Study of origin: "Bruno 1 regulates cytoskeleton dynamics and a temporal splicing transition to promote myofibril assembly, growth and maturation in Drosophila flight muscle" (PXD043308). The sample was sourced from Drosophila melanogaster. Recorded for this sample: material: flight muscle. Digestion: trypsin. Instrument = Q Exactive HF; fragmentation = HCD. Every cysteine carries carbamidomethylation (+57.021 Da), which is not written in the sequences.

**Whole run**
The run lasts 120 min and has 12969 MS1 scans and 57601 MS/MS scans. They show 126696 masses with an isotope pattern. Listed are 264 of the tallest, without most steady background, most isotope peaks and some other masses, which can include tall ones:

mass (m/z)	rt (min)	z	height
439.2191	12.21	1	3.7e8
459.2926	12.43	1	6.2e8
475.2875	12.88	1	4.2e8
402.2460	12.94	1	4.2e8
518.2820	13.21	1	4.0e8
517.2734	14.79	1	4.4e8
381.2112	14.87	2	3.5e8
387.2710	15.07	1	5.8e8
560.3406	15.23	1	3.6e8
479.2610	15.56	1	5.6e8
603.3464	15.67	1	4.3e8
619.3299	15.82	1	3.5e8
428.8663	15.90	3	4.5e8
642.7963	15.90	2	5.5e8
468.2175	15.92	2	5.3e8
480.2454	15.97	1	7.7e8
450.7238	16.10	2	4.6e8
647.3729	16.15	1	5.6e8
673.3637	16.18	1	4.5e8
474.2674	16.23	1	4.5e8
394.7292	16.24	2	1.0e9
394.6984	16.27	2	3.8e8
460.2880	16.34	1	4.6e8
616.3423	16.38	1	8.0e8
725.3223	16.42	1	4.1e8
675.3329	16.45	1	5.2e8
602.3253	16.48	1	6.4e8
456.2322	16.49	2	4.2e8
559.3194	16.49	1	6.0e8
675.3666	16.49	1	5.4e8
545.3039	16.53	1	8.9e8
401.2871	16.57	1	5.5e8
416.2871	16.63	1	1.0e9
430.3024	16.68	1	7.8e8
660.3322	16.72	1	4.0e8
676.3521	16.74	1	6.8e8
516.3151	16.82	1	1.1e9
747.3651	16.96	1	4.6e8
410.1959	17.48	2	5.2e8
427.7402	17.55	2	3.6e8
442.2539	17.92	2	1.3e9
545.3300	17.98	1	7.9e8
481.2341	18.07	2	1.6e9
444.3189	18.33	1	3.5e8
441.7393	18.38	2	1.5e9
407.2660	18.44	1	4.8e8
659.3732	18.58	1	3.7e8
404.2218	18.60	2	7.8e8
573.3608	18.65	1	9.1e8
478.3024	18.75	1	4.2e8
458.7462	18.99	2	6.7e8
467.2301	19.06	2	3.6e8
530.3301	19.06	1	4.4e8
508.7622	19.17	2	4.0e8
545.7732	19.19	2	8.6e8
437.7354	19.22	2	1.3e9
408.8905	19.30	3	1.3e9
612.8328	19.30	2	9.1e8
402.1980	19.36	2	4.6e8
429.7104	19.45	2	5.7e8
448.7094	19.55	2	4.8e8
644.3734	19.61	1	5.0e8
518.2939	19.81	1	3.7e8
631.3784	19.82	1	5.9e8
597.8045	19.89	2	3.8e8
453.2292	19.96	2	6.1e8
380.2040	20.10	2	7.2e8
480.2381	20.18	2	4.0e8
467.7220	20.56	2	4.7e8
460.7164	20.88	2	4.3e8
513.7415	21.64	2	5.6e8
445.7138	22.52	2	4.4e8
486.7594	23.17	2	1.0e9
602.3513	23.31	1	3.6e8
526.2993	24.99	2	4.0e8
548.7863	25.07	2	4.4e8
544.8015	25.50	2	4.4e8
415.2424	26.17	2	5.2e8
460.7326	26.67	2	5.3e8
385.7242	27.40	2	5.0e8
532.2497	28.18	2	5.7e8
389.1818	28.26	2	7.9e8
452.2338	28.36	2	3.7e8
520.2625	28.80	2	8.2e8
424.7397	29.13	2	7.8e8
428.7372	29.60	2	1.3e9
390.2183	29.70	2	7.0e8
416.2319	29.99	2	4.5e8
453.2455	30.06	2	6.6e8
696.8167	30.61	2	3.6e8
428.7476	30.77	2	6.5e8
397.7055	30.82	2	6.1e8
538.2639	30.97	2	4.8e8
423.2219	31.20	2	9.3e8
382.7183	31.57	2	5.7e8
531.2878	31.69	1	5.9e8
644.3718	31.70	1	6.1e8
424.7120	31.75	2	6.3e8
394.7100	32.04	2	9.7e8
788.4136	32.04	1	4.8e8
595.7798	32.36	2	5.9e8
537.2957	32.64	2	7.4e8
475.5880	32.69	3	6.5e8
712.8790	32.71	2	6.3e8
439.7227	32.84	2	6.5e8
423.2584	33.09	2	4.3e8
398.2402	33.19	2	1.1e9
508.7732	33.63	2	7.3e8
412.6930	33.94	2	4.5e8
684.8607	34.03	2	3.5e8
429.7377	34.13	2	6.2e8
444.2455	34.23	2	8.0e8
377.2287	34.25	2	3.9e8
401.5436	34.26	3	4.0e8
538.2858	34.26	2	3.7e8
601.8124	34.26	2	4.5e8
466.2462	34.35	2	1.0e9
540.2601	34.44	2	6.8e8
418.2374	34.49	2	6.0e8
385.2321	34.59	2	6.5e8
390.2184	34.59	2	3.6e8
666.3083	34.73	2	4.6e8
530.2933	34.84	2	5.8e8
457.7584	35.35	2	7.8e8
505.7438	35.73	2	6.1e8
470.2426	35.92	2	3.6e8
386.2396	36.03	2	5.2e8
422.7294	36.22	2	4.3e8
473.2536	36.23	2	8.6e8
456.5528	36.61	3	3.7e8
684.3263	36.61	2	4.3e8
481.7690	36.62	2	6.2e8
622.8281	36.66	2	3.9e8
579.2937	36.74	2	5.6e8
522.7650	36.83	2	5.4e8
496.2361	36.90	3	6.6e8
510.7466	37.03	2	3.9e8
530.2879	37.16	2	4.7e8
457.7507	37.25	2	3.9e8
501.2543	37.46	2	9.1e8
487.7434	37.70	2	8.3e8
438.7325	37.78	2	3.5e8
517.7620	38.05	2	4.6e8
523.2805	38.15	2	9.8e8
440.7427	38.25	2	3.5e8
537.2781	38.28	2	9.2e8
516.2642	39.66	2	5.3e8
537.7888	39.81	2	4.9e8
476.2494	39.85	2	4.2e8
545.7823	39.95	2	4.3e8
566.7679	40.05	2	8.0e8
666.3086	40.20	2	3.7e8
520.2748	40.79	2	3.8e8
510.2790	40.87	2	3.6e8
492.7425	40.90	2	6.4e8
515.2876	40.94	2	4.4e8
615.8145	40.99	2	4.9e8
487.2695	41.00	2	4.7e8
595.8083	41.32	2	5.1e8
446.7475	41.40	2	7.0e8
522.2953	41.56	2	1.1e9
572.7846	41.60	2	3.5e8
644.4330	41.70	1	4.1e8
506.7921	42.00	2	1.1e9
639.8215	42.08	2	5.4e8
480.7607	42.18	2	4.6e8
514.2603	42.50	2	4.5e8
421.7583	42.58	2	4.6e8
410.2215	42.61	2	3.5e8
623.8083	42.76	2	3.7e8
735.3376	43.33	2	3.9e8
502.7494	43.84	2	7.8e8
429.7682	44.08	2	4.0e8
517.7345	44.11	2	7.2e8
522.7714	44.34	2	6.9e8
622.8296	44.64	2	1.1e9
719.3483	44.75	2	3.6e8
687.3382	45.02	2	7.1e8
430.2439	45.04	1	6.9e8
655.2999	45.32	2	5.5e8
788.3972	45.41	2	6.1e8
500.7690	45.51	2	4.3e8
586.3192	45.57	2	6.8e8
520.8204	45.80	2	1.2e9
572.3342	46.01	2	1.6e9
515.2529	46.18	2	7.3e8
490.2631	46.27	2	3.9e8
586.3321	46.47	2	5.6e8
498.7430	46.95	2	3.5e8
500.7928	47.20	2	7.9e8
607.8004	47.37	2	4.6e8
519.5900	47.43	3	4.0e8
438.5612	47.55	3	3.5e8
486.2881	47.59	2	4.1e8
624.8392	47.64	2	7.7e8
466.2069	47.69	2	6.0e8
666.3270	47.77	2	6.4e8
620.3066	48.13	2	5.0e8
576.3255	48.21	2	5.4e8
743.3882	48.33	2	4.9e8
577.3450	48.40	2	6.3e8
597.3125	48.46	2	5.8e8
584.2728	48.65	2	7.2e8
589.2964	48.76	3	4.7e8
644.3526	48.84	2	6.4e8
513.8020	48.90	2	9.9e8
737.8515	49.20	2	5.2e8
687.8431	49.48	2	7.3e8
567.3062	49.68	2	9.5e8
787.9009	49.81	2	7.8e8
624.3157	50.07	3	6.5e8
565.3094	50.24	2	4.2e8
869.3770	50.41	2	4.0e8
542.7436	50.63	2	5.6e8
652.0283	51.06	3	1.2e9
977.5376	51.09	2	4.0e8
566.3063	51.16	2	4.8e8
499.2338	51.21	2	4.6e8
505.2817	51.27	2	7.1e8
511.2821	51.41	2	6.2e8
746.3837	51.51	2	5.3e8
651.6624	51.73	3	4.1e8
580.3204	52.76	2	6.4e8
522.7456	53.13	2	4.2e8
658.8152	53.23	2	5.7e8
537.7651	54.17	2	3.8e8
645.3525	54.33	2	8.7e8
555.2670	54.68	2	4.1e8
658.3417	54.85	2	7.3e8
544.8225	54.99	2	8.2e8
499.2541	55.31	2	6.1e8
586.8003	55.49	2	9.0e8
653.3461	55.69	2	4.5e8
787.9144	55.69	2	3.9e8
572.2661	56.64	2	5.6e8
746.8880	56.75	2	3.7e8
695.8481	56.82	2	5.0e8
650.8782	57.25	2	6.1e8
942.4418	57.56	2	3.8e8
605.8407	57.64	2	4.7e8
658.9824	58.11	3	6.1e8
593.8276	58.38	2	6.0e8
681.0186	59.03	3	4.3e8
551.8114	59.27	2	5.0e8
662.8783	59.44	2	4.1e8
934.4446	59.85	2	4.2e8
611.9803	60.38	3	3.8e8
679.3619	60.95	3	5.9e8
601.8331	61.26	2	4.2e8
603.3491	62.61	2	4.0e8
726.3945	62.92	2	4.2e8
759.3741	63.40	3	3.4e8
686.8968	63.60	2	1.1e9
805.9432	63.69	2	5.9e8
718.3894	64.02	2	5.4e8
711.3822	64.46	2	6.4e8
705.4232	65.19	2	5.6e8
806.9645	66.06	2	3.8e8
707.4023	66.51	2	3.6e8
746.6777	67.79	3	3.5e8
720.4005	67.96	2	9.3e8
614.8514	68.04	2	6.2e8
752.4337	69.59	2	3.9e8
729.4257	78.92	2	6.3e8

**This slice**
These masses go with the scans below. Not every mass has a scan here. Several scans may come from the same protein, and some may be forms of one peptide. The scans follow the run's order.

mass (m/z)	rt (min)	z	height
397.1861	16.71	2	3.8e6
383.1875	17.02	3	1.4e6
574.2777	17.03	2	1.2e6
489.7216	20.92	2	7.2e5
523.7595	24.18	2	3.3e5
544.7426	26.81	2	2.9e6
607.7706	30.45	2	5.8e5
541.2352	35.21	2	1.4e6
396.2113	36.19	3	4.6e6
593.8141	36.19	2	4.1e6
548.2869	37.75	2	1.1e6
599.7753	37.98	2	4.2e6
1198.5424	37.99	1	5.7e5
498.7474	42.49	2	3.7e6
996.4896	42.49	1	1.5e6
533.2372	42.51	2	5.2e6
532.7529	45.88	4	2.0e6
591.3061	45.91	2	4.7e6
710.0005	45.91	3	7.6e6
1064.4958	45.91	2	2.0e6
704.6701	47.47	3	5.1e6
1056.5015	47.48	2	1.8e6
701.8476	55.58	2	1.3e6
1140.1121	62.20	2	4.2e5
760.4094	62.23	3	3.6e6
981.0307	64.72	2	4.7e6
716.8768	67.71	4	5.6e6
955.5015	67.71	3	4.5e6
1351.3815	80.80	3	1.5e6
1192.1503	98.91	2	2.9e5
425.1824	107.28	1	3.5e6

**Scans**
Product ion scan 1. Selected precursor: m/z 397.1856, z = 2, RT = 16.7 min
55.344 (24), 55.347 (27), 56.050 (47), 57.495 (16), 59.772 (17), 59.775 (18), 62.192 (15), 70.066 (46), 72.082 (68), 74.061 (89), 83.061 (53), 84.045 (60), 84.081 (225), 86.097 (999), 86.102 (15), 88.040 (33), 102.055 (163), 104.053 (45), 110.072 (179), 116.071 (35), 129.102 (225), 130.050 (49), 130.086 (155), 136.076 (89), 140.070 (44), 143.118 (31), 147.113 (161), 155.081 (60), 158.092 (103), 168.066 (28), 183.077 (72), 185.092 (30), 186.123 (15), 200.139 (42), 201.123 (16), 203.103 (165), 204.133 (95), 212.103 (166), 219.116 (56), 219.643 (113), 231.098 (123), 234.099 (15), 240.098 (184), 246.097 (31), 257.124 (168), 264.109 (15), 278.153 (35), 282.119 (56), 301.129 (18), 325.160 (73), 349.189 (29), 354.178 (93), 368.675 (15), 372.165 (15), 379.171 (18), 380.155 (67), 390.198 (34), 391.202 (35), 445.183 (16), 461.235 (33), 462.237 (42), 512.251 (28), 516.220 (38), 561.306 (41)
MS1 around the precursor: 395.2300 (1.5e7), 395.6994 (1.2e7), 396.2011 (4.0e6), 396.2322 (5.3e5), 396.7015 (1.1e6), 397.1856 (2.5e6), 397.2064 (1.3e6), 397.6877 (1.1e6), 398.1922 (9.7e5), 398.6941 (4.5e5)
Ion assignments: y1 +K at 147.11 | y2 +M at 278.15 | y3 +A at 349.19 | y4 +Y at 512.25 | y5^2+ +H at 325.16 | y6^2+ +S at 368.68 | b3 +GSH at 282.12 | b4 +Y at 445.18 | b5 +A at 516.22 | y1-H2O at 129.10 | y1-NH3 at 130.09 | b3-H2O at 264.11 | imm K-NH3 at 84.08 | imm M at 104.05 | imm H at 110.07 | imm Y at 136.08
Proposed peptide: GSHYAMK
Probability: 99%
Other possibilities: none in contention
From: Electron transfer flavoprotein-ubiquinone oxidoreductase (Etf-QO, Q7JWF1)

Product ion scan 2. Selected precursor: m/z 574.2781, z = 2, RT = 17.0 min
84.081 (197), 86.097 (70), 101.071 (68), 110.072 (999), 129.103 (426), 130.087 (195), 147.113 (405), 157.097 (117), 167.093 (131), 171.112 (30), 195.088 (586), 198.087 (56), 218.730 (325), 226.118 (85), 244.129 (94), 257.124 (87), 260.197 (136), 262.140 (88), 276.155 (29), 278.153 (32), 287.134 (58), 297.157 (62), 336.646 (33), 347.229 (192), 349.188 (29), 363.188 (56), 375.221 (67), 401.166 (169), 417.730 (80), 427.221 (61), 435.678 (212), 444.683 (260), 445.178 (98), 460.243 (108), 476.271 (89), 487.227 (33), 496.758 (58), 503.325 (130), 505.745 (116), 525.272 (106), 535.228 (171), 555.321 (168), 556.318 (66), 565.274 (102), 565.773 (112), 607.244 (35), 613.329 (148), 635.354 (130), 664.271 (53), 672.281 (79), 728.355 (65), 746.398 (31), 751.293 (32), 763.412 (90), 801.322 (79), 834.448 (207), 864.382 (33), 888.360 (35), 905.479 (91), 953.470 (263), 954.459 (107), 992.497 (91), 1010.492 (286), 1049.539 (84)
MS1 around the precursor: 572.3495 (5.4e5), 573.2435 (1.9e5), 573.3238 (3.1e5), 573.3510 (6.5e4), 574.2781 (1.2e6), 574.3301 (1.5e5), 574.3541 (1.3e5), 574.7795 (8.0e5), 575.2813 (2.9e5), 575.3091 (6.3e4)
Ion assignments: y1 +K at 147.11 | y2 +L at 260.20 | y3 +S at 347.23 | y4 +E at 476.27 | y5 +H at 613.33 | y6 +D at 728.36 | y8 +PQ at 953.47 | y9 +G at 1010.49 | y9^2+ at 505.75 | b2 +HG at 195.09 | b5 +PQD at 535.23 | b6 +H at 672.28 | b6^2+ at 336.65 | b7 +E at 801.32 | b7^2+ at 401.17 | b8 +S at 888.36 | b8^2+ at 444.68 | y1-H2O at 129.10 | y1-NH3 at 130.09 | b8-H2O^2+ at 435.68 | a2 at 167.09 | precursor-H2O^2+ at 565.27 | int PQ at 226.12 | int PQDHE at 607.24 | imm K-NH3 at 84.08 | imm L/I at 86.10 | imm Q at 101.07 | imm H at 110.07 | precursor-H2O^2+ 13C at 565.77
Proposed peptide: HGPQDHESLK
Probability: 99%
Other possibilities: none in contention
From: Electron transfer flavoprotein-ubiquinone oxidoreductase (Etf-QO, Q7JWF1)

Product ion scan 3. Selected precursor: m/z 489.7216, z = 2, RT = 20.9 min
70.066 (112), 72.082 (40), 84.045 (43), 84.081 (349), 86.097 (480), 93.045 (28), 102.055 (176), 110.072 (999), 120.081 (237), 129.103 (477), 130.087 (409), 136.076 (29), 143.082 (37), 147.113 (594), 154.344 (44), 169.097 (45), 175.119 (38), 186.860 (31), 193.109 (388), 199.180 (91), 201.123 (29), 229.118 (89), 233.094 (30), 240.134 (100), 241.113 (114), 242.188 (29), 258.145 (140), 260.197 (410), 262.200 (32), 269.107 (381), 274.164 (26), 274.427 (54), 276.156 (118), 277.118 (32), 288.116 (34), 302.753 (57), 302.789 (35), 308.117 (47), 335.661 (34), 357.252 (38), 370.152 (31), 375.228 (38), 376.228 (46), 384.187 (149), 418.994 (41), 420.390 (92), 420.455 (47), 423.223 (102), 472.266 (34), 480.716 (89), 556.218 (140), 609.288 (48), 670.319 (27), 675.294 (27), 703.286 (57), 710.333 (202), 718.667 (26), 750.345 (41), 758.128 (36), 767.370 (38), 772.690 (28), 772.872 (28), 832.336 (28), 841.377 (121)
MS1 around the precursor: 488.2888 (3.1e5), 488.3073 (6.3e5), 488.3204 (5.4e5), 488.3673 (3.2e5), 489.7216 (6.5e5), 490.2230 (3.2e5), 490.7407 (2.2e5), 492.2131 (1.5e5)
Ion assignments: y1 +K at 147.11 | y2 +E at 276.16 | y3 +F at 423.22 | y5 +GE at 609.29 | y6 +T at 710.33 | y7 +M at 841.38 | b2 +HM at 269.11 | b3 +T at 370.15 | b5 +GE at 556.22 | b6 +F at 703.29 | b7 +E at 832.34 | y1-H2O at 129.10 | y1-NH3 at 130.09 | y2-H2O at 258.15 | a2 at 241.11 | a6 at 675.29 | precursor-H2O^2+ at 480.72 | int MT at 233.09 | int EF at 277.12 | int TGE at 288.12 | imm E-H2O at 84.05 | imm K-NH3 at 84.08 | imm E at 102.06 | imm H at 110.07 | imm F at 120.08
Proposed peptide: HMTGEFEK
Probability: 99%
Other possibilities: none in contention
From: GTP-binding nuclear protein Ran (Ran, Q9VZ23)

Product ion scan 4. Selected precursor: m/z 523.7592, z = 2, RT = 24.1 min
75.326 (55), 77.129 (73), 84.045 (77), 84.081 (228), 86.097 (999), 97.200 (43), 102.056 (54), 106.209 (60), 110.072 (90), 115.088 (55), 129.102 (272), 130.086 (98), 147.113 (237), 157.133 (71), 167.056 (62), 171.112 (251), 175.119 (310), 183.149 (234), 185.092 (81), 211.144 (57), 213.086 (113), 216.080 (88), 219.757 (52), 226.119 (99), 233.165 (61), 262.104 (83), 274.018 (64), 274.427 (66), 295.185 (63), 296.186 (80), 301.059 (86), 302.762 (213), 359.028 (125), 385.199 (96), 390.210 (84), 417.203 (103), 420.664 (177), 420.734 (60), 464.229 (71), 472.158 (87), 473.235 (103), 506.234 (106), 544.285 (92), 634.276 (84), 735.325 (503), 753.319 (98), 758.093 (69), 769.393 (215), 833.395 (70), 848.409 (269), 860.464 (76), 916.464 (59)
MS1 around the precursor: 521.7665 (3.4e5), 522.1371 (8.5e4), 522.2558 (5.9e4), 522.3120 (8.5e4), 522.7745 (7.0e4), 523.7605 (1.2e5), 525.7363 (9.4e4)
Ion assignments: y1 +R at 175.12 | y3 +QS at 390.21 | y5 +ED at 634.28 | y6 +T at 735.33 | y7 +L at 848.41 | y8^2+ +P at 473.24 | y8-H2O^2+ at 464.23 | a2 at 171.11 | imm E-H2O at 84.05 | imm L/I at 86.10 | imm E at 102.06
Proposed peptide: TPLTEDQSR
Probability: 99%
Other possibilities: none in contention
From: IA-2 protein tyrosine phosphatase, isoform C (IA-2, Q9VPV8)

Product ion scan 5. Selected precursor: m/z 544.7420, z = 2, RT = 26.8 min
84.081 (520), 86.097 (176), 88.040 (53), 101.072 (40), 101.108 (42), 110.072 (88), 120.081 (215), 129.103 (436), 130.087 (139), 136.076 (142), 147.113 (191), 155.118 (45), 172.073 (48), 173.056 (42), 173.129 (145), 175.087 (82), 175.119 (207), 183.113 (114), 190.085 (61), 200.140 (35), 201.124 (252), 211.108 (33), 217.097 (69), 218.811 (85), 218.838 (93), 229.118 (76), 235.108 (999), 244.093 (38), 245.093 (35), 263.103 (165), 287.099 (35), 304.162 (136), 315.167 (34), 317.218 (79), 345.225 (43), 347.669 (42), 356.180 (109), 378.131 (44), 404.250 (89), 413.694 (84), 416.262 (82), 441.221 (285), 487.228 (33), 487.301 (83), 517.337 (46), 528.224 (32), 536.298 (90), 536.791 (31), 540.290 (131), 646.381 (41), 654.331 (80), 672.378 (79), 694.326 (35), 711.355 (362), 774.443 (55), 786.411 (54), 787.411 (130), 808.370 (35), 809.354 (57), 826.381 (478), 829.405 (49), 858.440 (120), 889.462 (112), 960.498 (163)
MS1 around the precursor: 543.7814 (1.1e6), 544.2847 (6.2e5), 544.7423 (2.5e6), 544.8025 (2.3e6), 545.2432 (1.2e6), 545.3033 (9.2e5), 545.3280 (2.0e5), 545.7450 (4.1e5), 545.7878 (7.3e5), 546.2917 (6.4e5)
Ion assignments: y1 +R at 175.12 | y2 +E at 304.16 | y3 +H at 441.22 | y4 +V at 540.29 | y5 +N at 654.33 | y6 +G at 711.36 | y6^2+ at 356.18 | y7 +D at 826.38 | y7^2+ at 413.69 | y8^2+ +F at 487.23 | b2 +DF at 263.10 | b3 +D at 378.13 | y6-NH3 at 694.33 | y6-NH3^2+ at 347.67 | y7-H2O at 808.37 | y7-NH3 at 809.35 | b2-H2O at 245.09 | a1 at 88.04 | a2 at 235.11 | int GN at 172.07 | int DG at 173.06 | int DGN at 287.10 | imm H at 110.07 | imm F at 120.08
Proposed peptide: DFDGNVHER
Probability: 99%
Other possibilities: none in contention
From: Tryptophan--tRNA ligase, mitochondrial (TrpRS-m, Q9VVL8)
Probably mixed in: KADQEISGLK [z=2] - y1 at 147.11 | b2 at 200.14 | b3 at 315.17 | y3 at 317.22 | y4 at 404.25 | y5 at 517.34 | y6 at 646.38 | b8 at 829.41 | y8 at 889.46 | y9 at 960.50

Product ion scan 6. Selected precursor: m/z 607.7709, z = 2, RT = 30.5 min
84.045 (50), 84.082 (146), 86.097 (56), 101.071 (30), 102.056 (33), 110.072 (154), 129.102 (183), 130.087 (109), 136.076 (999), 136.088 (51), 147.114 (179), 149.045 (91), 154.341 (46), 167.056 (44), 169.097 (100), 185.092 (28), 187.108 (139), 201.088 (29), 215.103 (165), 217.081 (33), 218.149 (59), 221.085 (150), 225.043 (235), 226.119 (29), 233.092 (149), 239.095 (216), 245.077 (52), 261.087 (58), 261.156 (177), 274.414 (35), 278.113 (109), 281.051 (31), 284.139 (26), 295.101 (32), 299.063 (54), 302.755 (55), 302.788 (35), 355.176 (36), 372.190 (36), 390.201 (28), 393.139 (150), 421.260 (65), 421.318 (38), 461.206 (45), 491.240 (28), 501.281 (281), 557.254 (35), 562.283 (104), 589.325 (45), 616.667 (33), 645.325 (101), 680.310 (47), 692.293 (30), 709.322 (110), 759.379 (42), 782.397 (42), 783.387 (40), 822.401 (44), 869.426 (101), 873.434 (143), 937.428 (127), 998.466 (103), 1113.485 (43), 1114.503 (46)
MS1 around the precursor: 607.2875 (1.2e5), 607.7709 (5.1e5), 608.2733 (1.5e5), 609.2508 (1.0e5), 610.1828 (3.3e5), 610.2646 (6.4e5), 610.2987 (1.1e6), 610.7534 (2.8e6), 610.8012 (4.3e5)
Ion assignments: y1 +K at 147.11 | y2 +N at 261.16 | y3 +E at 390.20 | y5 +TA at 562.28 | y6 +M[+15.9949] at 709.32 | y7 +L at 822.40 | y8 +D at 937.43 | b2 +YN at 278.11 | b3 +D at 393.14 | y1-H2O at 129.10 | y1-NH3 at 130.09 | y3-H2O at 372.19 | y6-CH4SO at 645.33 | y6-NH3 at 692.29 | y8-CH4SO at 873.43 | b2-NH3 at 261.09 | imm E-H2O at 84.05 | imm K-NH3 at 84.08 | imm L/I at 86.10 | imm E at 102.06 | imm Y at 136.08
Proposed peptide: YNDLM[+15.9949]TAENK
Probability: 99%
Other possibilities: none in contention
From: Large ribosomal subunit protein uL3m (mRpL3, Q8MRV7)
Probably mixed in: VDESGSHPWAK [z=2] - b2 at 215.10 | y2 at 218.15 | y4 at 501.28 | y7 at 782.40 | y8 at 869.43 | y9 at 998.47

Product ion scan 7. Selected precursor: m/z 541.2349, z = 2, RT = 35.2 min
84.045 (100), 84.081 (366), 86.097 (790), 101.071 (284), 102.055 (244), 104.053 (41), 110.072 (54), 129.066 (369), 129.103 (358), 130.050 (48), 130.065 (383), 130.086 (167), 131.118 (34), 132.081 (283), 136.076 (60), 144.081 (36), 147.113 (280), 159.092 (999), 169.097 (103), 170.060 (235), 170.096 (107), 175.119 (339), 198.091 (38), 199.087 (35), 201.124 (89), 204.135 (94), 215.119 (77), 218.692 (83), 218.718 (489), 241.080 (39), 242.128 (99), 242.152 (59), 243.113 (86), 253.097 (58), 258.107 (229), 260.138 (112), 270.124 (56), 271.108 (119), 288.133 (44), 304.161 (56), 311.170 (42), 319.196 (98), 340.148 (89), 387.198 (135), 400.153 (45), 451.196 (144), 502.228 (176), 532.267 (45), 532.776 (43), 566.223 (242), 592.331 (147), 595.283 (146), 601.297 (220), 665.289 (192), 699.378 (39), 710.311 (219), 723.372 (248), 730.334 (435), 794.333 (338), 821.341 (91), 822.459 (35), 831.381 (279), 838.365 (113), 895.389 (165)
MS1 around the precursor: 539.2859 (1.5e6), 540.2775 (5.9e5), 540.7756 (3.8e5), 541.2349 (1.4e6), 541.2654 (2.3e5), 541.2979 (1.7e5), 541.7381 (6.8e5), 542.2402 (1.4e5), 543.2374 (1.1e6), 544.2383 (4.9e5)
Ion assignments: y1 +R at 175.12 | y2 +E at 304.16 | y3 +M[+15.9949] at 451.20 | y4 +D at 566.22 | y5 +V at 665.29 | y6 +E at 794.33 | y7 +T at 895.39 | b2 +WT at 288.13 | y3-CH4SO at 387.20 | y4-CH4SO at 502.23 | y5-CH4SO at 601.30 | y6-CH4SO at 730.33 | y7-CH4SO at 831.38 | b2-H2O at 270.12 | a2 at 260.14 | imm E-H2O at 84.05 | imm E at 102.06 | imm M at 104.05 | imm W at 159.09
Proposed peptide: WTEVDM[+15.9949]ER
Probability: 99%
Other possibilities: none in contention
From: Electron transfer flavoprotein-ubiquinone oxidoreductase (Etf-QO, Q7JWF1)

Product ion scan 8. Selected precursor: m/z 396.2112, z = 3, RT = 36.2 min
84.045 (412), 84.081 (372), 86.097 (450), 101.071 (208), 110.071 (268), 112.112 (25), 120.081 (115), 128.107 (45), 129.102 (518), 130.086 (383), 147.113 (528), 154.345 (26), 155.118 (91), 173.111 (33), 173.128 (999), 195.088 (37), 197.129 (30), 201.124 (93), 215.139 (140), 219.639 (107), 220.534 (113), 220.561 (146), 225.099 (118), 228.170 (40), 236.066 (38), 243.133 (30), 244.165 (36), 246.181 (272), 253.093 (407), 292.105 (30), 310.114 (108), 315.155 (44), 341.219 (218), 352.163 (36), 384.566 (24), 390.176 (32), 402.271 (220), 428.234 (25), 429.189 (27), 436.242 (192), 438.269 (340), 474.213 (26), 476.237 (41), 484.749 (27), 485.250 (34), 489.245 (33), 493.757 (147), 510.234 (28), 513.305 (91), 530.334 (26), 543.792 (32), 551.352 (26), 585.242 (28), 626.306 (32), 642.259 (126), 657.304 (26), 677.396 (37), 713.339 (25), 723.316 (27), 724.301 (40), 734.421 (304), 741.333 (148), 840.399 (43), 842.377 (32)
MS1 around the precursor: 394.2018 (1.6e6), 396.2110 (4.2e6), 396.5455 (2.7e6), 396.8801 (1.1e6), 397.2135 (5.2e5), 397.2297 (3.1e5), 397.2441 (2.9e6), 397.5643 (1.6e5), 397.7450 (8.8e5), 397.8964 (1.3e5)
Ion assignments: y1 +K at 147.11 | y2 +V at 246.18 | y3^2+ +V at 173.13 | y4 +G at 402.27 | y5 +Q at 530.33 | y6 +F at 677.40 | y7 +G at 734.42 | y8^2+ +H at 436.24 | y9^2+ +D at 493.76 | b2 +TV at 201.12 | b5 +DHG at 510.23 | b6 +F at 657.30 | b8 +QG at 842.38 | y1-H2O at 129.10 | y1-NH3 at 130.09 | y2-H2O at 228.17 | y5-NH3 at 513.31 | y9-H2O^2+ at 484.75 | y9-NH3^2+ at 485.25 | int HG at 195.09 | int DH-CO at 225.10 | int DH at 253.09 | int DHG at 310.11 | int VDH at 352.16 | int GFQG at 390.18 | imm Q-NH3 at 84.05 | imm K-NH3 at 84.08 | imm Q at 101.07 | imm H at 110.07 | imm F at 120.08
Proposed peptide: TVDHGFQGVVK
Probability: 99%
Other possibilities: none in contention
From: Large ribosomal subunit protein uL3m (mRpL3, Q8MRV7)

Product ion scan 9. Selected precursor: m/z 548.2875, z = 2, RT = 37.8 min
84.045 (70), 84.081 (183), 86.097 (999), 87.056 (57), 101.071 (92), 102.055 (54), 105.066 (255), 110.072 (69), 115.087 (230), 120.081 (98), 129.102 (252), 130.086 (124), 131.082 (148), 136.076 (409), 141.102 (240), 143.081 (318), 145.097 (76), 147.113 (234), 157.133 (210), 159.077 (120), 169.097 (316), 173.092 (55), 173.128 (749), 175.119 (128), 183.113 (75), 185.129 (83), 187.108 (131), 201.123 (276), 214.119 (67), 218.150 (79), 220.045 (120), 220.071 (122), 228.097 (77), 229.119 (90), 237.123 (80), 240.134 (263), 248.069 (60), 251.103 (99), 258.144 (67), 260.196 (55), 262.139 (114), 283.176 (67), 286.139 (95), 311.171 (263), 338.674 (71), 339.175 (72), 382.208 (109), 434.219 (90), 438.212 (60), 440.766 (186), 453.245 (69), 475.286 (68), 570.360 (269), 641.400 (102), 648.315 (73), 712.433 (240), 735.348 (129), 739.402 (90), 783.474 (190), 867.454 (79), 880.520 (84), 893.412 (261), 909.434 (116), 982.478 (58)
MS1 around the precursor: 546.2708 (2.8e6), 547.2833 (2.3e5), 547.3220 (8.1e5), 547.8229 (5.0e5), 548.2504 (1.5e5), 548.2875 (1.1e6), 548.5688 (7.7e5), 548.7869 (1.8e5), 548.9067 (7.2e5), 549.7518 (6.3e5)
Ion assignments: y1 +K at 147.11 | y2 +A at 218.15 | y5 +SAV at 475.29 | y7 +TY at 739.40 | y9 +GA at 867.45 | y10 +D at 982.48 | b2 +LD at 229.12 | b3 +G at 286.14 | y1-H2O at 129.10 | y1-NH3 at 130.09 | a2 at 201.12 | a3 at 258.14 | imm K-NH3 at 84.08 | imm L/I at 86.10 | imm Y at 136.08
Proposed peptide: LDGATYSAVAK
Probability: 99%
Other possibilities: none in contention
From: Carbohydrate kinase PfkB domain-containing protein (Dmel\CG2794, Q9VPR3)

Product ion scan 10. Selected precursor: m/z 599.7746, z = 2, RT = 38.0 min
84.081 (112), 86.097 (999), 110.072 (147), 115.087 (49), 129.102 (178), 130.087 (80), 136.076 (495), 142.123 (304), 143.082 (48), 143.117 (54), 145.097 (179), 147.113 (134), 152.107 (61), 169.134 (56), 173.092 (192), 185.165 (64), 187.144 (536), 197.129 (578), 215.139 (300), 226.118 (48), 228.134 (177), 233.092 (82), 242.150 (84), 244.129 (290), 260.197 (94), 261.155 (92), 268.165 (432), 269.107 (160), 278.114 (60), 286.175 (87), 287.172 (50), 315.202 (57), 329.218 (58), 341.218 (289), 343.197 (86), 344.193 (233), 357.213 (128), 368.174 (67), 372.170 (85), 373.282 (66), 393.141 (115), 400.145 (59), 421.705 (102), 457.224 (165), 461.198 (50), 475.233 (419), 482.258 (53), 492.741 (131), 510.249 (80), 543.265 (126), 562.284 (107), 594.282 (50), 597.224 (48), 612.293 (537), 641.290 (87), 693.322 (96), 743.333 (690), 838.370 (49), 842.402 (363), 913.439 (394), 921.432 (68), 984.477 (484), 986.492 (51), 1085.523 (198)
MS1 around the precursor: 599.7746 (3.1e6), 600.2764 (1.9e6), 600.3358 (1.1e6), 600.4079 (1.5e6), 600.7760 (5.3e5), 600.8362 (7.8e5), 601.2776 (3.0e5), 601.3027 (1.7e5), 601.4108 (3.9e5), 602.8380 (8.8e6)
Against scan 6, this peptide measures about 15.99 Da lighter. Shared peaks include scan 6's b2, b3, y1, y2 and y5. Moved by the same mass: scan 6's y6 to 693.32, y8 to 921.43.
Ion assignments: y1 +K at 147.11 | y2 +N at 261.16 | y5 +TAE at 562.28 | y6 +M at 693.32 | y8 +DL at 921.43 | b2 +YN at 278.11 | b3 +D at 393.14 | y1-H2O at 129.10 | y1-NH3 at 130.09 | y2-NH3 at 244.13 | imm K-NH3 at 84.08 | imm L/I at 86.10 | imm Y at 136.08
Proposed peptide: YNDLMTAENK
Probability: 99%
Other possibilities: none in contention
From: Large ribosomal subunit protein uL3m (mRpL3, Q8MRV7)

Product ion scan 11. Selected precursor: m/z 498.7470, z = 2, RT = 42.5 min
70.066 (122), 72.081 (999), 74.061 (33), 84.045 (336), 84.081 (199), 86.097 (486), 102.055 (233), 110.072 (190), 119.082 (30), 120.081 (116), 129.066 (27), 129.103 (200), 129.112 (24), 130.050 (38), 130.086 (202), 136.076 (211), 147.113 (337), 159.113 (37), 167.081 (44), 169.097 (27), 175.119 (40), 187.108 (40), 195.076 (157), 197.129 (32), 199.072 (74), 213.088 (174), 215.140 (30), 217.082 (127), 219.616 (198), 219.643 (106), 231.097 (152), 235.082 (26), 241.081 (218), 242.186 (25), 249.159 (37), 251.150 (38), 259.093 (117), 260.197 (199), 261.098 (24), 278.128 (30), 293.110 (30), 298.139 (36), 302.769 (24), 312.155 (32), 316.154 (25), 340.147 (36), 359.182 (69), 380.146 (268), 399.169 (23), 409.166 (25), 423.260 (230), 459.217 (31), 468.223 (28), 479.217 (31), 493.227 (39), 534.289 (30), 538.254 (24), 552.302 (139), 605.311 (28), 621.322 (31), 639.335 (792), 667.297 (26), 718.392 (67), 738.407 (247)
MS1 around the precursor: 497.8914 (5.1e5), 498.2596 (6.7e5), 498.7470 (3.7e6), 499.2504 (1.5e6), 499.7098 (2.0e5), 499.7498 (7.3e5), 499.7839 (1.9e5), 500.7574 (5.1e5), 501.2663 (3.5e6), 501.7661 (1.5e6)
Ion assignments: y1 +K at 147.11 | y2 +L at 260.20 | y3 +Y at 423.26 | y4 +E at 552.30 | y5 +S at 639.34 | y6 +V at 738.41 | b2 +EE at 259.09 | y1-H2O at 129.10 | y1-NH3 at 130.09 | y2-H2O at 242.19 | y4-H2O at 534.29 | y5-H2O at 621.32 | b2-H2O at 241.08 | b3-H2O at 340.15 | a1 at 102.06 | a2 at 231.10 | int VS-CO at 159.11 | int VS-H2O at 169.10 | int VS at 187.11 | int SE-H2O at 199.07 | int SE at 217.08 | int SEY at 380.15 | int VSEY at 479.22 | int SEYL at 493.23 | imm V at 72.08 | imm E-H2O at 84.05 | imm K-NH3 at 84.08 | imm L/I at 86.10 | imm Y at 136.08
Proposed peptide: EEVSEYLK
Probability: 99%
Other possibilities: none in contention
From: peptidylprolyl isomerase (Fkbp14, Q9XZ54)

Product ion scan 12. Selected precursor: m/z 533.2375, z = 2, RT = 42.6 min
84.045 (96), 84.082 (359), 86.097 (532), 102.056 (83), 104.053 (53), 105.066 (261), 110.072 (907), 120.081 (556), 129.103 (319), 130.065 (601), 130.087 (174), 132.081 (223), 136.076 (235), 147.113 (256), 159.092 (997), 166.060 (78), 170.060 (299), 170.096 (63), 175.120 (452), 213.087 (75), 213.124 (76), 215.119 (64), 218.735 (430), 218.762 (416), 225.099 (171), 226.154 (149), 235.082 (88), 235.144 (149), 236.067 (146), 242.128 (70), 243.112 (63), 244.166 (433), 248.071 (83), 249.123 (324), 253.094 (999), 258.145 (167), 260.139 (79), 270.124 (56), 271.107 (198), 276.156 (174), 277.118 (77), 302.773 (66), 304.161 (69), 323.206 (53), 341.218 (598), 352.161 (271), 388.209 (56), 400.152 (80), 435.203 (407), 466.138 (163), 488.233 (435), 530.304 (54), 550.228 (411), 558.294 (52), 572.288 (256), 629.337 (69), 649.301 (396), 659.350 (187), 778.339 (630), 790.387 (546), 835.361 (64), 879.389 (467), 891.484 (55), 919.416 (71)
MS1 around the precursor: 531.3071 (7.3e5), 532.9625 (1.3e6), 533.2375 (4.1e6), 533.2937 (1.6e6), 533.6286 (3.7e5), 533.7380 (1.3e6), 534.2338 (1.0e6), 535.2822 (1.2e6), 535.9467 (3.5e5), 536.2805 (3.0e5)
Compared with scan 7, the neutral mass is about 15.99 Da lighter. The peaks in common include scan 7's y1 and y2. Moved by the same mass: scan 7's y3 to 435.20, y4 to 550.23, y5 to 649.30, y6 to 778.34, y7 to 879.39.
Ion assignments: y1 +R at 175.12 | y2 +E at 304.16 | y3 +M at 435.20 | y4 +D at 550.23 | y5 +V at 649.30 | y6 +E at 778.34 | y7 +T at 879.39 | b2-H2O at 270.12 | a2 at 260.14 | imm E-H2O at 84.05 | imm E at 102.06 | imm M at 104.05 | imm W at 159.09
Proposed peptide: WTEVDMER
Probability: 99%
Other possibilities: none in contention
From: Electron transfer flavoprotein-ubiquinone oxidoreductase (Etf-QO, Q7JWF1)

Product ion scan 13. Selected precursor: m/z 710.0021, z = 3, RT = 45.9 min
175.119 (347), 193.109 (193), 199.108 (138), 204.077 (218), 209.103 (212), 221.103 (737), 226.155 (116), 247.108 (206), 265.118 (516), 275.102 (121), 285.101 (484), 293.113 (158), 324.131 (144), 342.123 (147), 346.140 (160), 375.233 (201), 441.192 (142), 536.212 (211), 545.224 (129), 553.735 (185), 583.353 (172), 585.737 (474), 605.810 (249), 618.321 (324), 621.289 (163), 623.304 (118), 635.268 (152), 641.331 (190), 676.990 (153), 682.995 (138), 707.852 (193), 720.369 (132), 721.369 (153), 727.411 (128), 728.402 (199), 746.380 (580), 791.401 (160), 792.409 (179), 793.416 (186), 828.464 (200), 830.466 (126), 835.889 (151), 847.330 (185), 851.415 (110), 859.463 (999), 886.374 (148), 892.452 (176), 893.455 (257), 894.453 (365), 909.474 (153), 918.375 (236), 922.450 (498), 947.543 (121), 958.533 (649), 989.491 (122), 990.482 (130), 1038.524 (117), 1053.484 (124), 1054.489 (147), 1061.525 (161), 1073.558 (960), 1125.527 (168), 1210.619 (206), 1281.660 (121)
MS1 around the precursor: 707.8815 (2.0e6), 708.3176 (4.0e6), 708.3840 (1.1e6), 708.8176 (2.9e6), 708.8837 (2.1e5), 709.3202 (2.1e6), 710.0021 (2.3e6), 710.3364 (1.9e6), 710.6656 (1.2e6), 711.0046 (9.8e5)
Ion assignments: y1 +R at 175.12 | y3 +SL at 375.23 | y5 +NE at 618.32 | y6 +Q at 746.38 | y7 +L at 859.46 | y8 +V at 958.53 | y9 +D at 1073.56 | y10 +H at 1210.62 | y10^2+ at 605.81 | y11 +A at 1281.66 | y11^2+ at 641.33 | y16^2+ at 922.45 | b2 +M[+15.9949]H at 285.10 | b3 +G at 342.12 | b4 +V at 441.19 | b8 at 918.38 | b10^2+ +HD at 585.74 | b11^2+ +V at 635.27 | y14-NH3^2+ at 835.89 | b2-CH4SO at 221.10 | int AH at 209.10 | int DAH at 324.13
Proposed peptide: M[+15.9949]HGVQYDAHDVLQNESLR
Probability: 99%
Other possibilities: none in contention
From: Glutaredoxin-related protein 5, mitochondrial (Grx5, Q8SXQ5)

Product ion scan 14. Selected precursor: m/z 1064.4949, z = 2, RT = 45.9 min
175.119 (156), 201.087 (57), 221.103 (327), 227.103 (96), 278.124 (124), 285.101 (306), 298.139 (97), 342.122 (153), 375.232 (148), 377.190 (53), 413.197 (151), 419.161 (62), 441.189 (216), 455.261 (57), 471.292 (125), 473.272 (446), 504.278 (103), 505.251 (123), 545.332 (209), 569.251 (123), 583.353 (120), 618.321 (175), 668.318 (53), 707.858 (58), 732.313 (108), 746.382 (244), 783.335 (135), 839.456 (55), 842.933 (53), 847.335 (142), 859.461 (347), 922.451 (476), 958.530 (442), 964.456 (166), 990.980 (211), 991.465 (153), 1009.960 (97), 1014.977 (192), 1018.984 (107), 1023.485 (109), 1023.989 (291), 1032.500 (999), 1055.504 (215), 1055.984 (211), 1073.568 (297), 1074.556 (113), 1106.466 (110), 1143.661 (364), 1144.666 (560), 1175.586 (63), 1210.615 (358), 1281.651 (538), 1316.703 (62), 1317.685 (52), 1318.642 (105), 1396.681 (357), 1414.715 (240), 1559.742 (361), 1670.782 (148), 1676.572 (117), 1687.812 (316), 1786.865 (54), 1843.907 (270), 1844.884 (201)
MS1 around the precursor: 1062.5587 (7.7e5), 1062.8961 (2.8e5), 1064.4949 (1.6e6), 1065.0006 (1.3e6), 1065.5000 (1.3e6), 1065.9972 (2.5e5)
Same neutral mass as scan 13, in a different charge state and at about the same time. Recurring here: scan 13's y5, y6, y7, y8, y9, y10, y11 and y16^2+.
Ion assignments: y1 +R at 175.12 | y3 +SL at 375.23 | y4 +E at 504.28 | y5 +N at 618.32 | y6 +Q at 746.38 | y7 +L at 859.46 | y8 +V at 958.53 | y9 +D at 1073.57 | y10 +H at 1210.62 | y11 +A at 1281.65 | y12 +D at 1396.68 | y13 +Y at 1559.74 | y14 +Q at 1687.81 | y15 +V at 1786.87 | y16 +G at 1843.91 | y16^2+ at 922.45 | y17^2+ +H at 990.98 | b2 +M[+15.9949]H at 285.10 | b3 +G at 342.12 | b4 +V at 441.19 | b5 +Q at 569.25 | b6 +Y at 732.31 | b7 +D at 847.34 | y14-NH3 at 1670.78 | b2-CH4SO at 221.10 | b3-CH4SO at 278.12 | b4-CH4SO at 377.19 | b5-CH4SO at 505.25 | b6-CH4SO at 668.32 | b10-CH4SO at 1106.47 | a4 at 413.20 | precursor-CH4SO^2+ at 1032.50 | precursor-H2O^2+ at 1055.50 | precursor-NH3^2+ at 1055.98 | int VLQN at 455.26
Proposed peptide: M[+15.9949]HGVQYDAHDVLQNESLR
Probability: 99%
Other possibilities: none in contention
From: Glutaredoxin-related protein 5, mitochondrial (Grx5, Q8SXQ5)

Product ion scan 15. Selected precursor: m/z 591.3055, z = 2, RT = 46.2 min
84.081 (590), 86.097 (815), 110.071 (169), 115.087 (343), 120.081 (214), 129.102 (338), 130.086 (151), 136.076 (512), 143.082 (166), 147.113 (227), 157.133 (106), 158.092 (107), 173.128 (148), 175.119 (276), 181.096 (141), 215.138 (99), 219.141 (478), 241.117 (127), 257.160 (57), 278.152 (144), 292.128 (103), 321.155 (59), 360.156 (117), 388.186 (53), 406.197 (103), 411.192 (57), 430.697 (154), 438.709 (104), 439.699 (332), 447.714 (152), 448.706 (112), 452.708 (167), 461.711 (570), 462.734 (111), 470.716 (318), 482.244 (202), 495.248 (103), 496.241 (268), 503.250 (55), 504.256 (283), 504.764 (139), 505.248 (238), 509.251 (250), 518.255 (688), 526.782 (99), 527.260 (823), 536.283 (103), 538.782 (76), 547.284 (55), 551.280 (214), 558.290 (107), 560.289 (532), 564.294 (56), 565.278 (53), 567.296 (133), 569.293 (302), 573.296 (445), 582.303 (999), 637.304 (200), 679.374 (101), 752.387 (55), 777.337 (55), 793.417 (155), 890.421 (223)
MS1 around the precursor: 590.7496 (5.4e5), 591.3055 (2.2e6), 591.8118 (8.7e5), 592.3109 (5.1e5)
Ion assignments: -
Proposed peptide: not identified

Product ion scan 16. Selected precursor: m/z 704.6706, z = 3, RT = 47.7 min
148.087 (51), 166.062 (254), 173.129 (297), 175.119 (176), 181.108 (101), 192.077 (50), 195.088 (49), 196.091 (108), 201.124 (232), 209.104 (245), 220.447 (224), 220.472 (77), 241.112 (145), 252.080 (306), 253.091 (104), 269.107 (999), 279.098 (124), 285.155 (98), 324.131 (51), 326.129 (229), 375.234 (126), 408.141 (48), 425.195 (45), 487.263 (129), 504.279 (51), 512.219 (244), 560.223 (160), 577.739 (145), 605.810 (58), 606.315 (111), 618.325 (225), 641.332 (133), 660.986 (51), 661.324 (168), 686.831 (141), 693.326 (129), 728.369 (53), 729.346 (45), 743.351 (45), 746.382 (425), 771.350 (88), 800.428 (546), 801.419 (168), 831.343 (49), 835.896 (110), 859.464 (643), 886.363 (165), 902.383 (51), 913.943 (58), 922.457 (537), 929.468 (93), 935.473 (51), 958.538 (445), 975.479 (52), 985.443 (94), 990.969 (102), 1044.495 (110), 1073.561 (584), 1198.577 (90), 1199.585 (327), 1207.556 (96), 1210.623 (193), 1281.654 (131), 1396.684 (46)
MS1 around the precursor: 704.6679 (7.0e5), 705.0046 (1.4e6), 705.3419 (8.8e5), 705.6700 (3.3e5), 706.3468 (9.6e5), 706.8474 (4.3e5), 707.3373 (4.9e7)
Compared with scan 14, the neutral mass is about 15.99 Da lighter. Recurring here: that scan's y7, y8, y9, y10, y11, y12, y16^2+ and y17^2+. Moved by the same mass: scan 14's b3 to 326.13, b4 to 425.20, b7 to 831.34.
Ion assignments: y1 +R at 175.12 | y3 +SL at 375.23 | y4 +E at 504.28 | y5 +N at 618.33 | y6 +Q at 746.38 | y7 +L at 859.46 | y8 +V at 958.54 | y9 +D at 1073.56 | y10 +H at 1210.62 | y10^2+ at 605.81 | y11 +A at 1281.65 | y11^2+ at 641.33 | y12 +D at 1396.68 | y16^2+ at 922.46 | y17^2+ +H at 990.97 | y17^3+ at 660.99 | b2 +MH at 269.11 | b3 +G at 326.13 | b4 +V at 425.20 | b7 +QYD at 831.34 | b8 +A at 902.38 | b10^2+ +HD at 577.74 | y6-H2O at 728.37 | y6-NH3 at 729.35 | y14-NH3^2+ at 835.90 | y16-NH3^2+ at 913.94 | a2 at 241.11 | int SL-CO at 173.13 | int AH-CO at 181.11 | int HG at 195.09 | int SL at 201.12 | int AH at 209.10 | int YD at 279.10 | int GVQ at 285.16 | int DAH at 324.13
Proposed peptide: MHGVQYDAHDVLQNESLR
Probability: 99%
Other possibilities: none in contention
From: Glutaredoxin-related protein 5, mitochondrial (Grx5, Q8SXQ5)

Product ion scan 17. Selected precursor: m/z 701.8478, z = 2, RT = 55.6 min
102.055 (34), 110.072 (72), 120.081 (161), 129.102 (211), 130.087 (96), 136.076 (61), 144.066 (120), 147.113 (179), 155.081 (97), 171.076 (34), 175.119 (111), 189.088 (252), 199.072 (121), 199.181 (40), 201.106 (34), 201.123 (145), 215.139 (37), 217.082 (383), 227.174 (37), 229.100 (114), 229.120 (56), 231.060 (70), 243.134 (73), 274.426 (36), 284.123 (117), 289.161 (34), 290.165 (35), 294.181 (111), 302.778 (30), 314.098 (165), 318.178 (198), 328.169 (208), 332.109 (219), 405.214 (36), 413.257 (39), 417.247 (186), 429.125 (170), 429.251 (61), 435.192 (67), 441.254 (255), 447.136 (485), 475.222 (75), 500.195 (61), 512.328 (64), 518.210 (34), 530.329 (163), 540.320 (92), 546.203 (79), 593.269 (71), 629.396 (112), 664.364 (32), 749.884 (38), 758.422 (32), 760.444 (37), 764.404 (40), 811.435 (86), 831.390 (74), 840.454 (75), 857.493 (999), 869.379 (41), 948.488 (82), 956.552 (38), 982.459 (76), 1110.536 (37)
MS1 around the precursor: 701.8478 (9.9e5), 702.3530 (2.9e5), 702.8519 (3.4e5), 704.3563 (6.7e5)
Ion assignments: y1 +K at 147.11 | y3 +GN at 318.18 | y4 +V at 417.25 | y5 +L at 530.33 | y6 +V at 629.40 | y7 +M at 760.44 | y8 +P at 857.49 | y8^2+ at 429.25 | y9 +V at 956.55 | b2 +DT at 217.08 | b3 +D at 332.11 | b4 +D at 447.14 | b5 +V at 546.20 | y1-H2O at 129.10 | y1-NH3 at 130.09 | y8-NH3 at 840.45 | b2-H2O at 199.07 | b3-H2O at 314.10 | b4-H2O at 429.13 | a2 at 189.09 | a5 at 518.21 | int PM-CO at 201.11 | int PM at 229.10 | int DD at 231.06 | int VPM at 328.17 | int PMVL at 441.25 | int PMVLV at 540.32
Proposed peptide: DTDDVPMVLVGNK
Probability: 99%
Other possibilities: none in contention
From: Ras-related protein Rap1 (Rap1, P08645)

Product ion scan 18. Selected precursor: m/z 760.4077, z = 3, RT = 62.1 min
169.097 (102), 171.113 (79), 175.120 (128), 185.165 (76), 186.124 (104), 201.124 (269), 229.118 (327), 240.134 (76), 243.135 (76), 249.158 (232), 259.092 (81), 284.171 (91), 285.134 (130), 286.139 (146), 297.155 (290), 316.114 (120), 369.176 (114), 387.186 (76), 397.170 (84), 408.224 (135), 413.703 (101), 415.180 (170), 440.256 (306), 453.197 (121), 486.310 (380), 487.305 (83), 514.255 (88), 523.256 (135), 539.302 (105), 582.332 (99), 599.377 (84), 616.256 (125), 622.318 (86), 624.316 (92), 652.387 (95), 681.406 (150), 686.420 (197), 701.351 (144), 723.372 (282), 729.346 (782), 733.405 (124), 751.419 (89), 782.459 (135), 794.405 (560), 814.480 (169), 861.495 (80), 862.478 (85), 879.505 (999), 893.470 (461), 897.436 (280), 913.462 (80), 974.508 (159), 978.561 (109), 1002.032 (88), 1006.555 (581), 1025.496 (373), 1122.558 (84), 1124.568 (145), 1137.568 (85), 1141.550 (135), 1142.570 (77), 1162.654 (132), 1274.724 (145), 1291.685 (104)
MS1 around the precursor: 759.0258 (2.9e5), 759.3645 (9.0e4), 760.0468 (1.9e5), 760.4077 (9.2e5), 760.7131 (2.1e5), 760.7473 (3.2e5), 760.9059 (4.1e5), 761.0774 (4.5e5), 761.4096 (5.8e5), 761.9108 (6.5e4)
Ion assignments: y2 +HK at 284.17 | y5 +ANL at 582.33 | y6 +V at 681.41 | y7 +T at 782.46 | y8 +P at 879.51 | y8^2+ at 440.26 | y9 +V at 978.56 | y12 +PAQ at 1274.72 | y18^2+ at 1002.03 | b6 at 729.35 | y8-H2O at 861.50 | y8-NH3 at 862.48 | a2 at 249.16 | a6 at 701.35 | int PAQ at 297.16 | int PPEE at 453.20
Proposed peptide: YIPPEEYLPAQVPTVANLHK
Probability: 90%
Other possibilities: none in contention
From: Large ribosomal subunit protein uL3m (mRpL3, Q8MRV7)
Probably mixed in: VEEGVLVATVDNFK [z=2] - b2 at 229.12 | y3 at 408.22 | b4 at 415.18 | y5 at 622.32 | y6 at 723.37 | y7 at 794.41 | y8 at 893.47 | y9 at 1006.56 | y11 at 1162.65 | y12 at 1291.69

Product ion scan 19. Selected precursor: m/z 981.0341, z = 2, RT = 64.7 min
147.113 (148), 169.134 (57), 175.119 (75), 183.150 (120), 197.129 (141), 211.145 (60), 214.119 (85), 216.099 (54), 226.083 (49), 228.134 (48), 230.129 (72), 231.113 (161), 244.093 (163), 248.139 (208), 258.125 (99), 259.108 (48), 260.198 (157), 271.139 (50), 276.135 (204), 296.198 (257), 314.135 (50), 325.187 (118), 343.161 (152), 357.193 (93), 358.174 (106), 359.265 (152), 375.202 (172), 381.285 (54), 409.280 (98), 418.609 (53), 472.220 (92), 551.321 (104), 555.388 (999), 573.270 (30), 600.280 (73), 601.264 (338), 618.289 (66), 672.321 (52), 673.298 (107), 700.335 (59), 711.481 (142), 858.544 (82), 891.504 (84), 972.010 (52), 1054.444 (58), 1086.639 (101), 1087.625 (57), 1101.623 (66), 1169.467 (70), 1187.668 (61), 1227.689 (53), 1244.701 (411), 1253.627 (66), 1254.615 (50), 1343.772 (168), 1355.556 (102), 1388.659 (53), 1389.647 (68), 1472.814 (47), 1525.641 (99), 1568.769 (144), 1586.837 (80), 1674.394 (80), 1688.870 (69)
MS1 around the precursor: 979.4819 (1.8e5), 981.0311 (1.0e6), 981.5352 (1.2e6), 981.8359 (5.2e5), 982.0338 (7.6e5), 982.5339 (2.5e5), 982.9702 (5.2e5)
Ion assignments: y1 +K at 147.11 | y2 +I at 260.20 | y3 +V at 359.27 | y5 +PV at 555.39 | y7 +GV at 711.48 | y8 +F at 858.54 | y10 +NN at 1086.64 | y12 +GT at 1244.70 | y13 +V at 1343.77 | y14 +E at 1472.81 | b2 +QF at 276.14 | b3 +V at 375.20 | b5 +NE at 618.29 | b2-H2O at 258.13 | b2-NH3 at 259.11 | b3-H2O at 357.19 | b3-NH3 at 358.17 | b4-NH3 at 472.22 | b5-H2O at 600.28 | b5-NH3 at 601.26 | b6-NH3 at 700.34 | b13-H2O at 1388.66 | b13-NH3 at 1389.65 | a2 at 248.14 | int VP-CO at 169.13 | int VP at 197.13 | int VN at 214.12 | int TN at 216.10 | int NE-H2O at 226.08 | int NE at 244.09 | int VPV at 296.20 | int VNE at 343.16 | int PVVI at 409.28
Proposed peptide: QFVNEVGTNNFGVPVVIK
Probability: 99%
Other possibilities: none in contention
From: Large ribosomal subunit protein uL3m (mRpL3, Q8MRV7)

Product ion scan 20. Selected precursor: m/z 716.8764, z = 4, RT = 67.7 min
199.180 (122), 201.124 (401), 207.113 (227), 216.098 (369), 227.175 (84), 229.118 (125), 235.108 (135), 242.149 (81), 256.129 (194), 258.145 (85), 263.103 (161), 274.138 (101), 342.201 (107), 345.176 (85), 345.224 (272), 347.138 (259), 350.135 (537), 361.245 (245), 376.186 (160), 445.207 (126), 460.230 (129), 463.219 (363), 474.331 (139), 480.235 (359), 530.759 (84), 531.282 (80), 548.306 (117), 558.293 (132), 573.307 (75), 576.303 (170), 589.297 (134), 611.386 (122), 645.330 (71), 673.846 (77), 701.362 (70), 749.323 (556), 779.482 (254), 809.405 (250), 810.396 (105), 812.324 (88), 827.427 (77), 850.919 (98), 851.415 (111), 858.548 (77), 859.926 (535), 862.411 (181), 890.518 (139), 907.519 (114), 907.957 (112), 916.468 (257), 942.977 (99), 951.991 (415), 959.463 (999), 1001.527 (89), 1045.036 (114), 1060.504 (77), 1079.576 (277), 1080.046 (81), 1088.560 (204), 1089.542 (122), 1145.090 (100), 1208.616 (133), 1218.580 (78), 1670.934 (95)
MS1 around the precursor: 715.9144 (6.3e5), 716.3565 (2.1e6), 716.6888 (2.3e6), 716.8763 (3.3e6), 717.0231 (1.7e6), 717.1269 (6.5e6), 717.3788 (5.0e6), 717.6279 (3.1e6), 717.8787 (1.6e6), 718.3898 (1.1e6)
Ion assignments: y3 +TLK at 361.25 | y4 +L at 474.33 | y5 +H at 611.39 | y7 +PA at 779.48 | y8 +Q at 907.52 | y10 +GD at 1079.58 | y11 +E at 1208.62 | y15^2+ at 809.41 | y16^2+ +T at 859.93 | y17^2+ +L at 916.47 | y18^2+ +A at 951.99 | y19^2+ +V at 1001.53 | y20^2+ +S at 1045.04 | y21^2+ +S at 1088.56 | y22^2+ +L at 1145.09 | b2 +IS at 201.12 | b4 +FD at 463.22 | b5 +L at 576.30 | y8-NH3 at 890.52 | y10-H2O^2+ at 531.28 | y16-H2O^2+ at 850.92 | y16-NH3^2+ at 851.42 | y17-NH3^2+ at 907.96 | y18-H2O^2+ at 942.98 | y21-NH3^2+ at 1080.05 | b4-H2O at 445.21 | b5-H2O at 558.29 | a5 at 548.31 | int LL-CO at 199.18 | int SF-CO at 207.11 | int LL at 227.18 | int DL at 229.12 | int SF at 235.11 | int SSV-H2O at 256.13 | int SVA at 258.15 | int FD at 263.10 | int SSV at 274.14 | int DLL at 342.20 | int SSVA at 345.18 | int SFD at 350.14 | int FDL at 376.19
Proposed peptide: ISFDLLSSVALTGTNHEGDQPAHLTLK
Probability: 99%
Other possibilities: none in contention
From: Electron transfer flavoprotein-ubiquinone oxidoreductase (Etf-QO, Q7JWF1)
Probably mixed in: TNMLLQLDGTTPICEDIGR [z=3] - b2 at 216.10 | y3 at 345.22 | b3 at 347.14 | b5 at 573.31 | y5 at 589.30 | b6 at 701.36 | y6 at 749.32 | y7 at 862.41 | y8 at 959.46 | y9 at 1060.50 | y11 at 1218.58

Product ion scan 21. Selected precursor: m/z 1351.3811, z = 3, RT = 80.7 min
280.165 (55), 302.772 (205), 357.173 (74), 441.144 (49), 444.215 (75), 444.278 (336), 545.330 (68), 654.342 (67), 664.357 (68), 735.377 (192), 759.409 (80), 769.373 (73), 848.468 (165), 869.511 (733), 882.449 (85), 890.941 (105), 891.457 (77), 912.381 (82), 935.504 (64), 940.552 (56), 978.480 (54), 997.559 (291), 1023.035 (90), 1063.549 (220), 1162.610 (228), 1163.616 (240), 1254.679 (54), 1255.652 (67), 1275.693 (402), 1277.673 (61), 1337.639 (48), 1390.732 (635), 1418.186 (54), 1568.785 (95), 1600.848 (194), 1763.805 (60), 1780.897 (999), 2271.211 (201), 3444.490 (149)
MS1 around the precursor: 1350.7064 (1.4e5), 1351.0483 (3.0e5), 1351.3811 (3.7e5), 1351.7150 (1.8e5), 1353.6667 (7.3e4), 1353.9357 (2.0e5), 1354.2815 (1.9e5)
Ion assignments: y4 at 444.28 | y5 +T at 545.33 | y8 +PLN at 869.51 | y9 +A at 940.55 | y10 +G at 997.56 | y12 +EQ at 1254.68 | y14 +WQ at 1568.79 | y16 +PD at 1780.90 | y16^2+ at 890.94 | b8 at 735.38 | b9 +L at 848.47 | b10 +S at 935.50 | b12 +GA at 1063.55 | b13 +V at 1162.61 | b14 +I at 1275.69 | b15 +D at 1390.73 | b17 +PI at 1600.85 | b21^2+ at 1023.04 | b23 +LI at 2271.21 | y16-NH3^2+ at 882.45 | int AEVG at 357.17 | b13 13C at 1163.62
Proposed peptide: AAEVGGHILSGAVIDPISLN[+0.9840]ELIPDWQEQGAPLNTPVTK with an M+1 precursor
Probability: 45%
Other possibilities: AAEVGGHILSGAVIDPISLNELIPDWQEQGAPLNTPVTK with an M+2 precursor - 40%
Either deamidation, or the instrument picked a heavier isotope.
From: Electron transfer flavoprotein-ubiquinone oxidoreductase (Etf-QO, Q7JWF1)

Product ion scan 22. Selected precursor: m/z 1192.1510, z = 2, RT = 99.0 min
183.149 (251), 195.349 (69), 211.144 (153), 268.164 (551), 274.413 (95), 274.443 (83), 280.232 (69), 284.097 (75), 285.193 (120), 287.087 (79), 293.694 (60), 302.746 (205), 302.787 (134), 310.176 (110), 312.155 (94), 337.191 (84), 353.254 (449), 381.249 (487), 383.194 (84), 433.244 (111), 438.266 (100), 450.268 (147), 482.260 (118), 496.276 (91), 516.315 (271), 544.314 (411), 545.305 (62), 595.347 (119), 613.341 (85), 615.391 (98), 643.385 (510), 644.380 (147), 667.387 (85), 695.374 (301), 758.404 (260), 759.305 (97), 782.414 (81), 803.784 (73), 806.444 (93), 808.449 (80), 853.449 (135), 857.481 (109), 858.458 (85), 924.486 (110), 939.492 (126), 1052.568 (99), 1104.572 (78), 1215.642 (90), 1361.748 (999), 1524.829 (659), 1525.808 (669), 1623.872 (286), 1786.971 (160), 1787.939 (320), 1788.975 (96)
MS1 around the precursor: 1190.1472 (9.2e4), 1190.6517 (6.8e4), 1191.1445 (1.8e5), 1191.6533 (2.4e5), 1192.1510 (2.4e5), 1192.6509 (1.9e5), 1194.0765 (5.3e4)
Ion assignments: y2 +YK at 310.18 | y5 +IML at 667.39 | y6 +D at 782.41 | y7 +A at 853.45 | y8 +A at 924.49 | y12 at 1361.75 | y13 +Y at 1524.83 | y14 +V at 1623.87 | y15 +Y at 1786.97 | b3 +DVP at 312.16 | b5 +LG at 482.26 | b6 +L at 595.35 | b7 +Y at 758.40 | b8 +V at 857.48 | int PLG at 268.16 | int PLGL at 381.25 | int GLYV at 433.24 | int PLGLY at 544.31 | int PLGLYV at 643.39
Proposed peptide: DVPLGLYVYPVLQAADIMLYK with an M+2 precursor
Probability: 99%
Other possibilities: none in contention
From: Tryptophan--tRNA ligase, mitochondrial (TrpRS-m, Q9VVL8)

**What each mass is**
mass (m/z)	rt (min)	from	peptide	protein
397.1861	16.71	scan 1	GSHYAMK	Etf-QO
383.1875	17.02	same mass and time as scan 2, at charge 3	HGPQDHESLK	Etf-QO
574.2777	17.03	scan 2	HGPQDHESLK	Etf-QO
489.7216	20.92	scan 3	HMTGEFEK	Ran
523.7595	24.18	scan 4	TPLTEDQSR	IA-2
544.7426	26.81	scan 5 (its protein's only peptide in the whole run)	DFDGNVHER	TrpRS-m (rests on one peptide)
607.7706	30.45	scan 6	YNDLM[+15.9949]TAENK	mRpL3
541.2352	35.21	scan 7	WTEVDM[+15.9949]ER	Etf-QO
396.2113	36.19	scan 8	TVDHGFQGVVK	mRpL3
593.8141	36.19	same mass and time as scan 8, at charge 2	TVDHGFQGVVK	mRpL3
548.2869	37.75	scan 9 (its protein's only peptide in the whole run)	LDGATYSAVAK	Carbohydrate kinase PfkB domain-containing protein (Q9VPR3) (rests on one peptide)
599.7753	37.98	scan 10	YNDLMTAENK	mRpL3
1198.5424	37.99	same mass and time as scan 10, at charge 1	YNDLMTAENK	mRpL3
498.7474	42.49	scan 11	EEVSEYLK	Fkbp14
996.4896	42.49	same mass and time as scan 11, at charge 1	EEVSEYLK	Fkbp14
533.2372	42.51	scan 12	WTEVDMER	Etf-QO
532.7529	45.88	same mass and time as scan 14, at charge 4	M[+15.9949]HGVQYDAHDVLQNESLR	Grx5
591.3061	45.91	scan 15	no label	-
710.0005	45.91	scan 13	M[+15.9949]HGVQYDAHDVLQNESLR	Grx5
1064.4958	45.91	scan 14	M[+15.9949]HGVQYDAHDVLQNESLR	Grx5
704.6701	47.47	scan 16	MHGVQYDAHDVLQNESLR	Grx5
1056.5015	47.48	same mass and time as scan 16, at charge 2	MHGVQYDAHDVLQNESLR	Grx5
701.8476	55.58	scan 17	DTDDVPMVLVGNK	Rap1
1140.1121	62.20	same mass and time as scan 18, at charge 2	YIPPEEYLPAQVPTVANLHK	mRpL3
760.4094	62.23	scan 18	YIPPEEYLPAQVPTVANLHK	mRpL3
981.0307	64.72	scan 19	QFVNEVGTNNFGVPVVIK	mRpL3
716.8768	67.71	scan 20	ISFDLLSSVALTGTNHEGDQPAHLTLK	Etf-QO
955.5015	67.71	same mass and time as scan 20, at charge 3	ISFDLLSSVALTGTNHEGDQPAHLTLK	Etf-QO
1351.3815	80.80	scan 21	AAEVGGHILSGAVIDPISLN[+0.9840]ELIPDWQEQGAPLNTPVTK with an M+1 precursor (uncertain)	Etf-QO
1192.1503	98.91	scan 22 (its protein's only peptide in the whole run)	DVPLGLYVYPVLQAADIMLYK with an M+2 precursor	TrpRS-m (rests on one peptide)
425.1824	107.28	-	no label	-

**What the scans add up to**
- Scans 1, 2, 7, 12, 20 and 21: 5 peptides of Electron transfer flavoprotein-ubiquinone oxidoreductase (Etf-QO, Q7JWF1). These scans cover residues 46-53, 95-133, 389-395, 475-484 and 501-527 of its 604 residues.
- Scans 5 and 22: 2 peptides of Tryptophan--tRNA ligase, mitochondrial (TrpRS-m, Q9VVL8). These scans cover residues 196-216 and 438-446 of its 665 residues.
- Scans 6, 8, 10, 18 and 19: 4 peptides of Large ribosomal subunit protein uL3m (mRpL3, Q8MRV7). These scans cover residues 50-77, 135-154 and 223-233 of its 362 residues.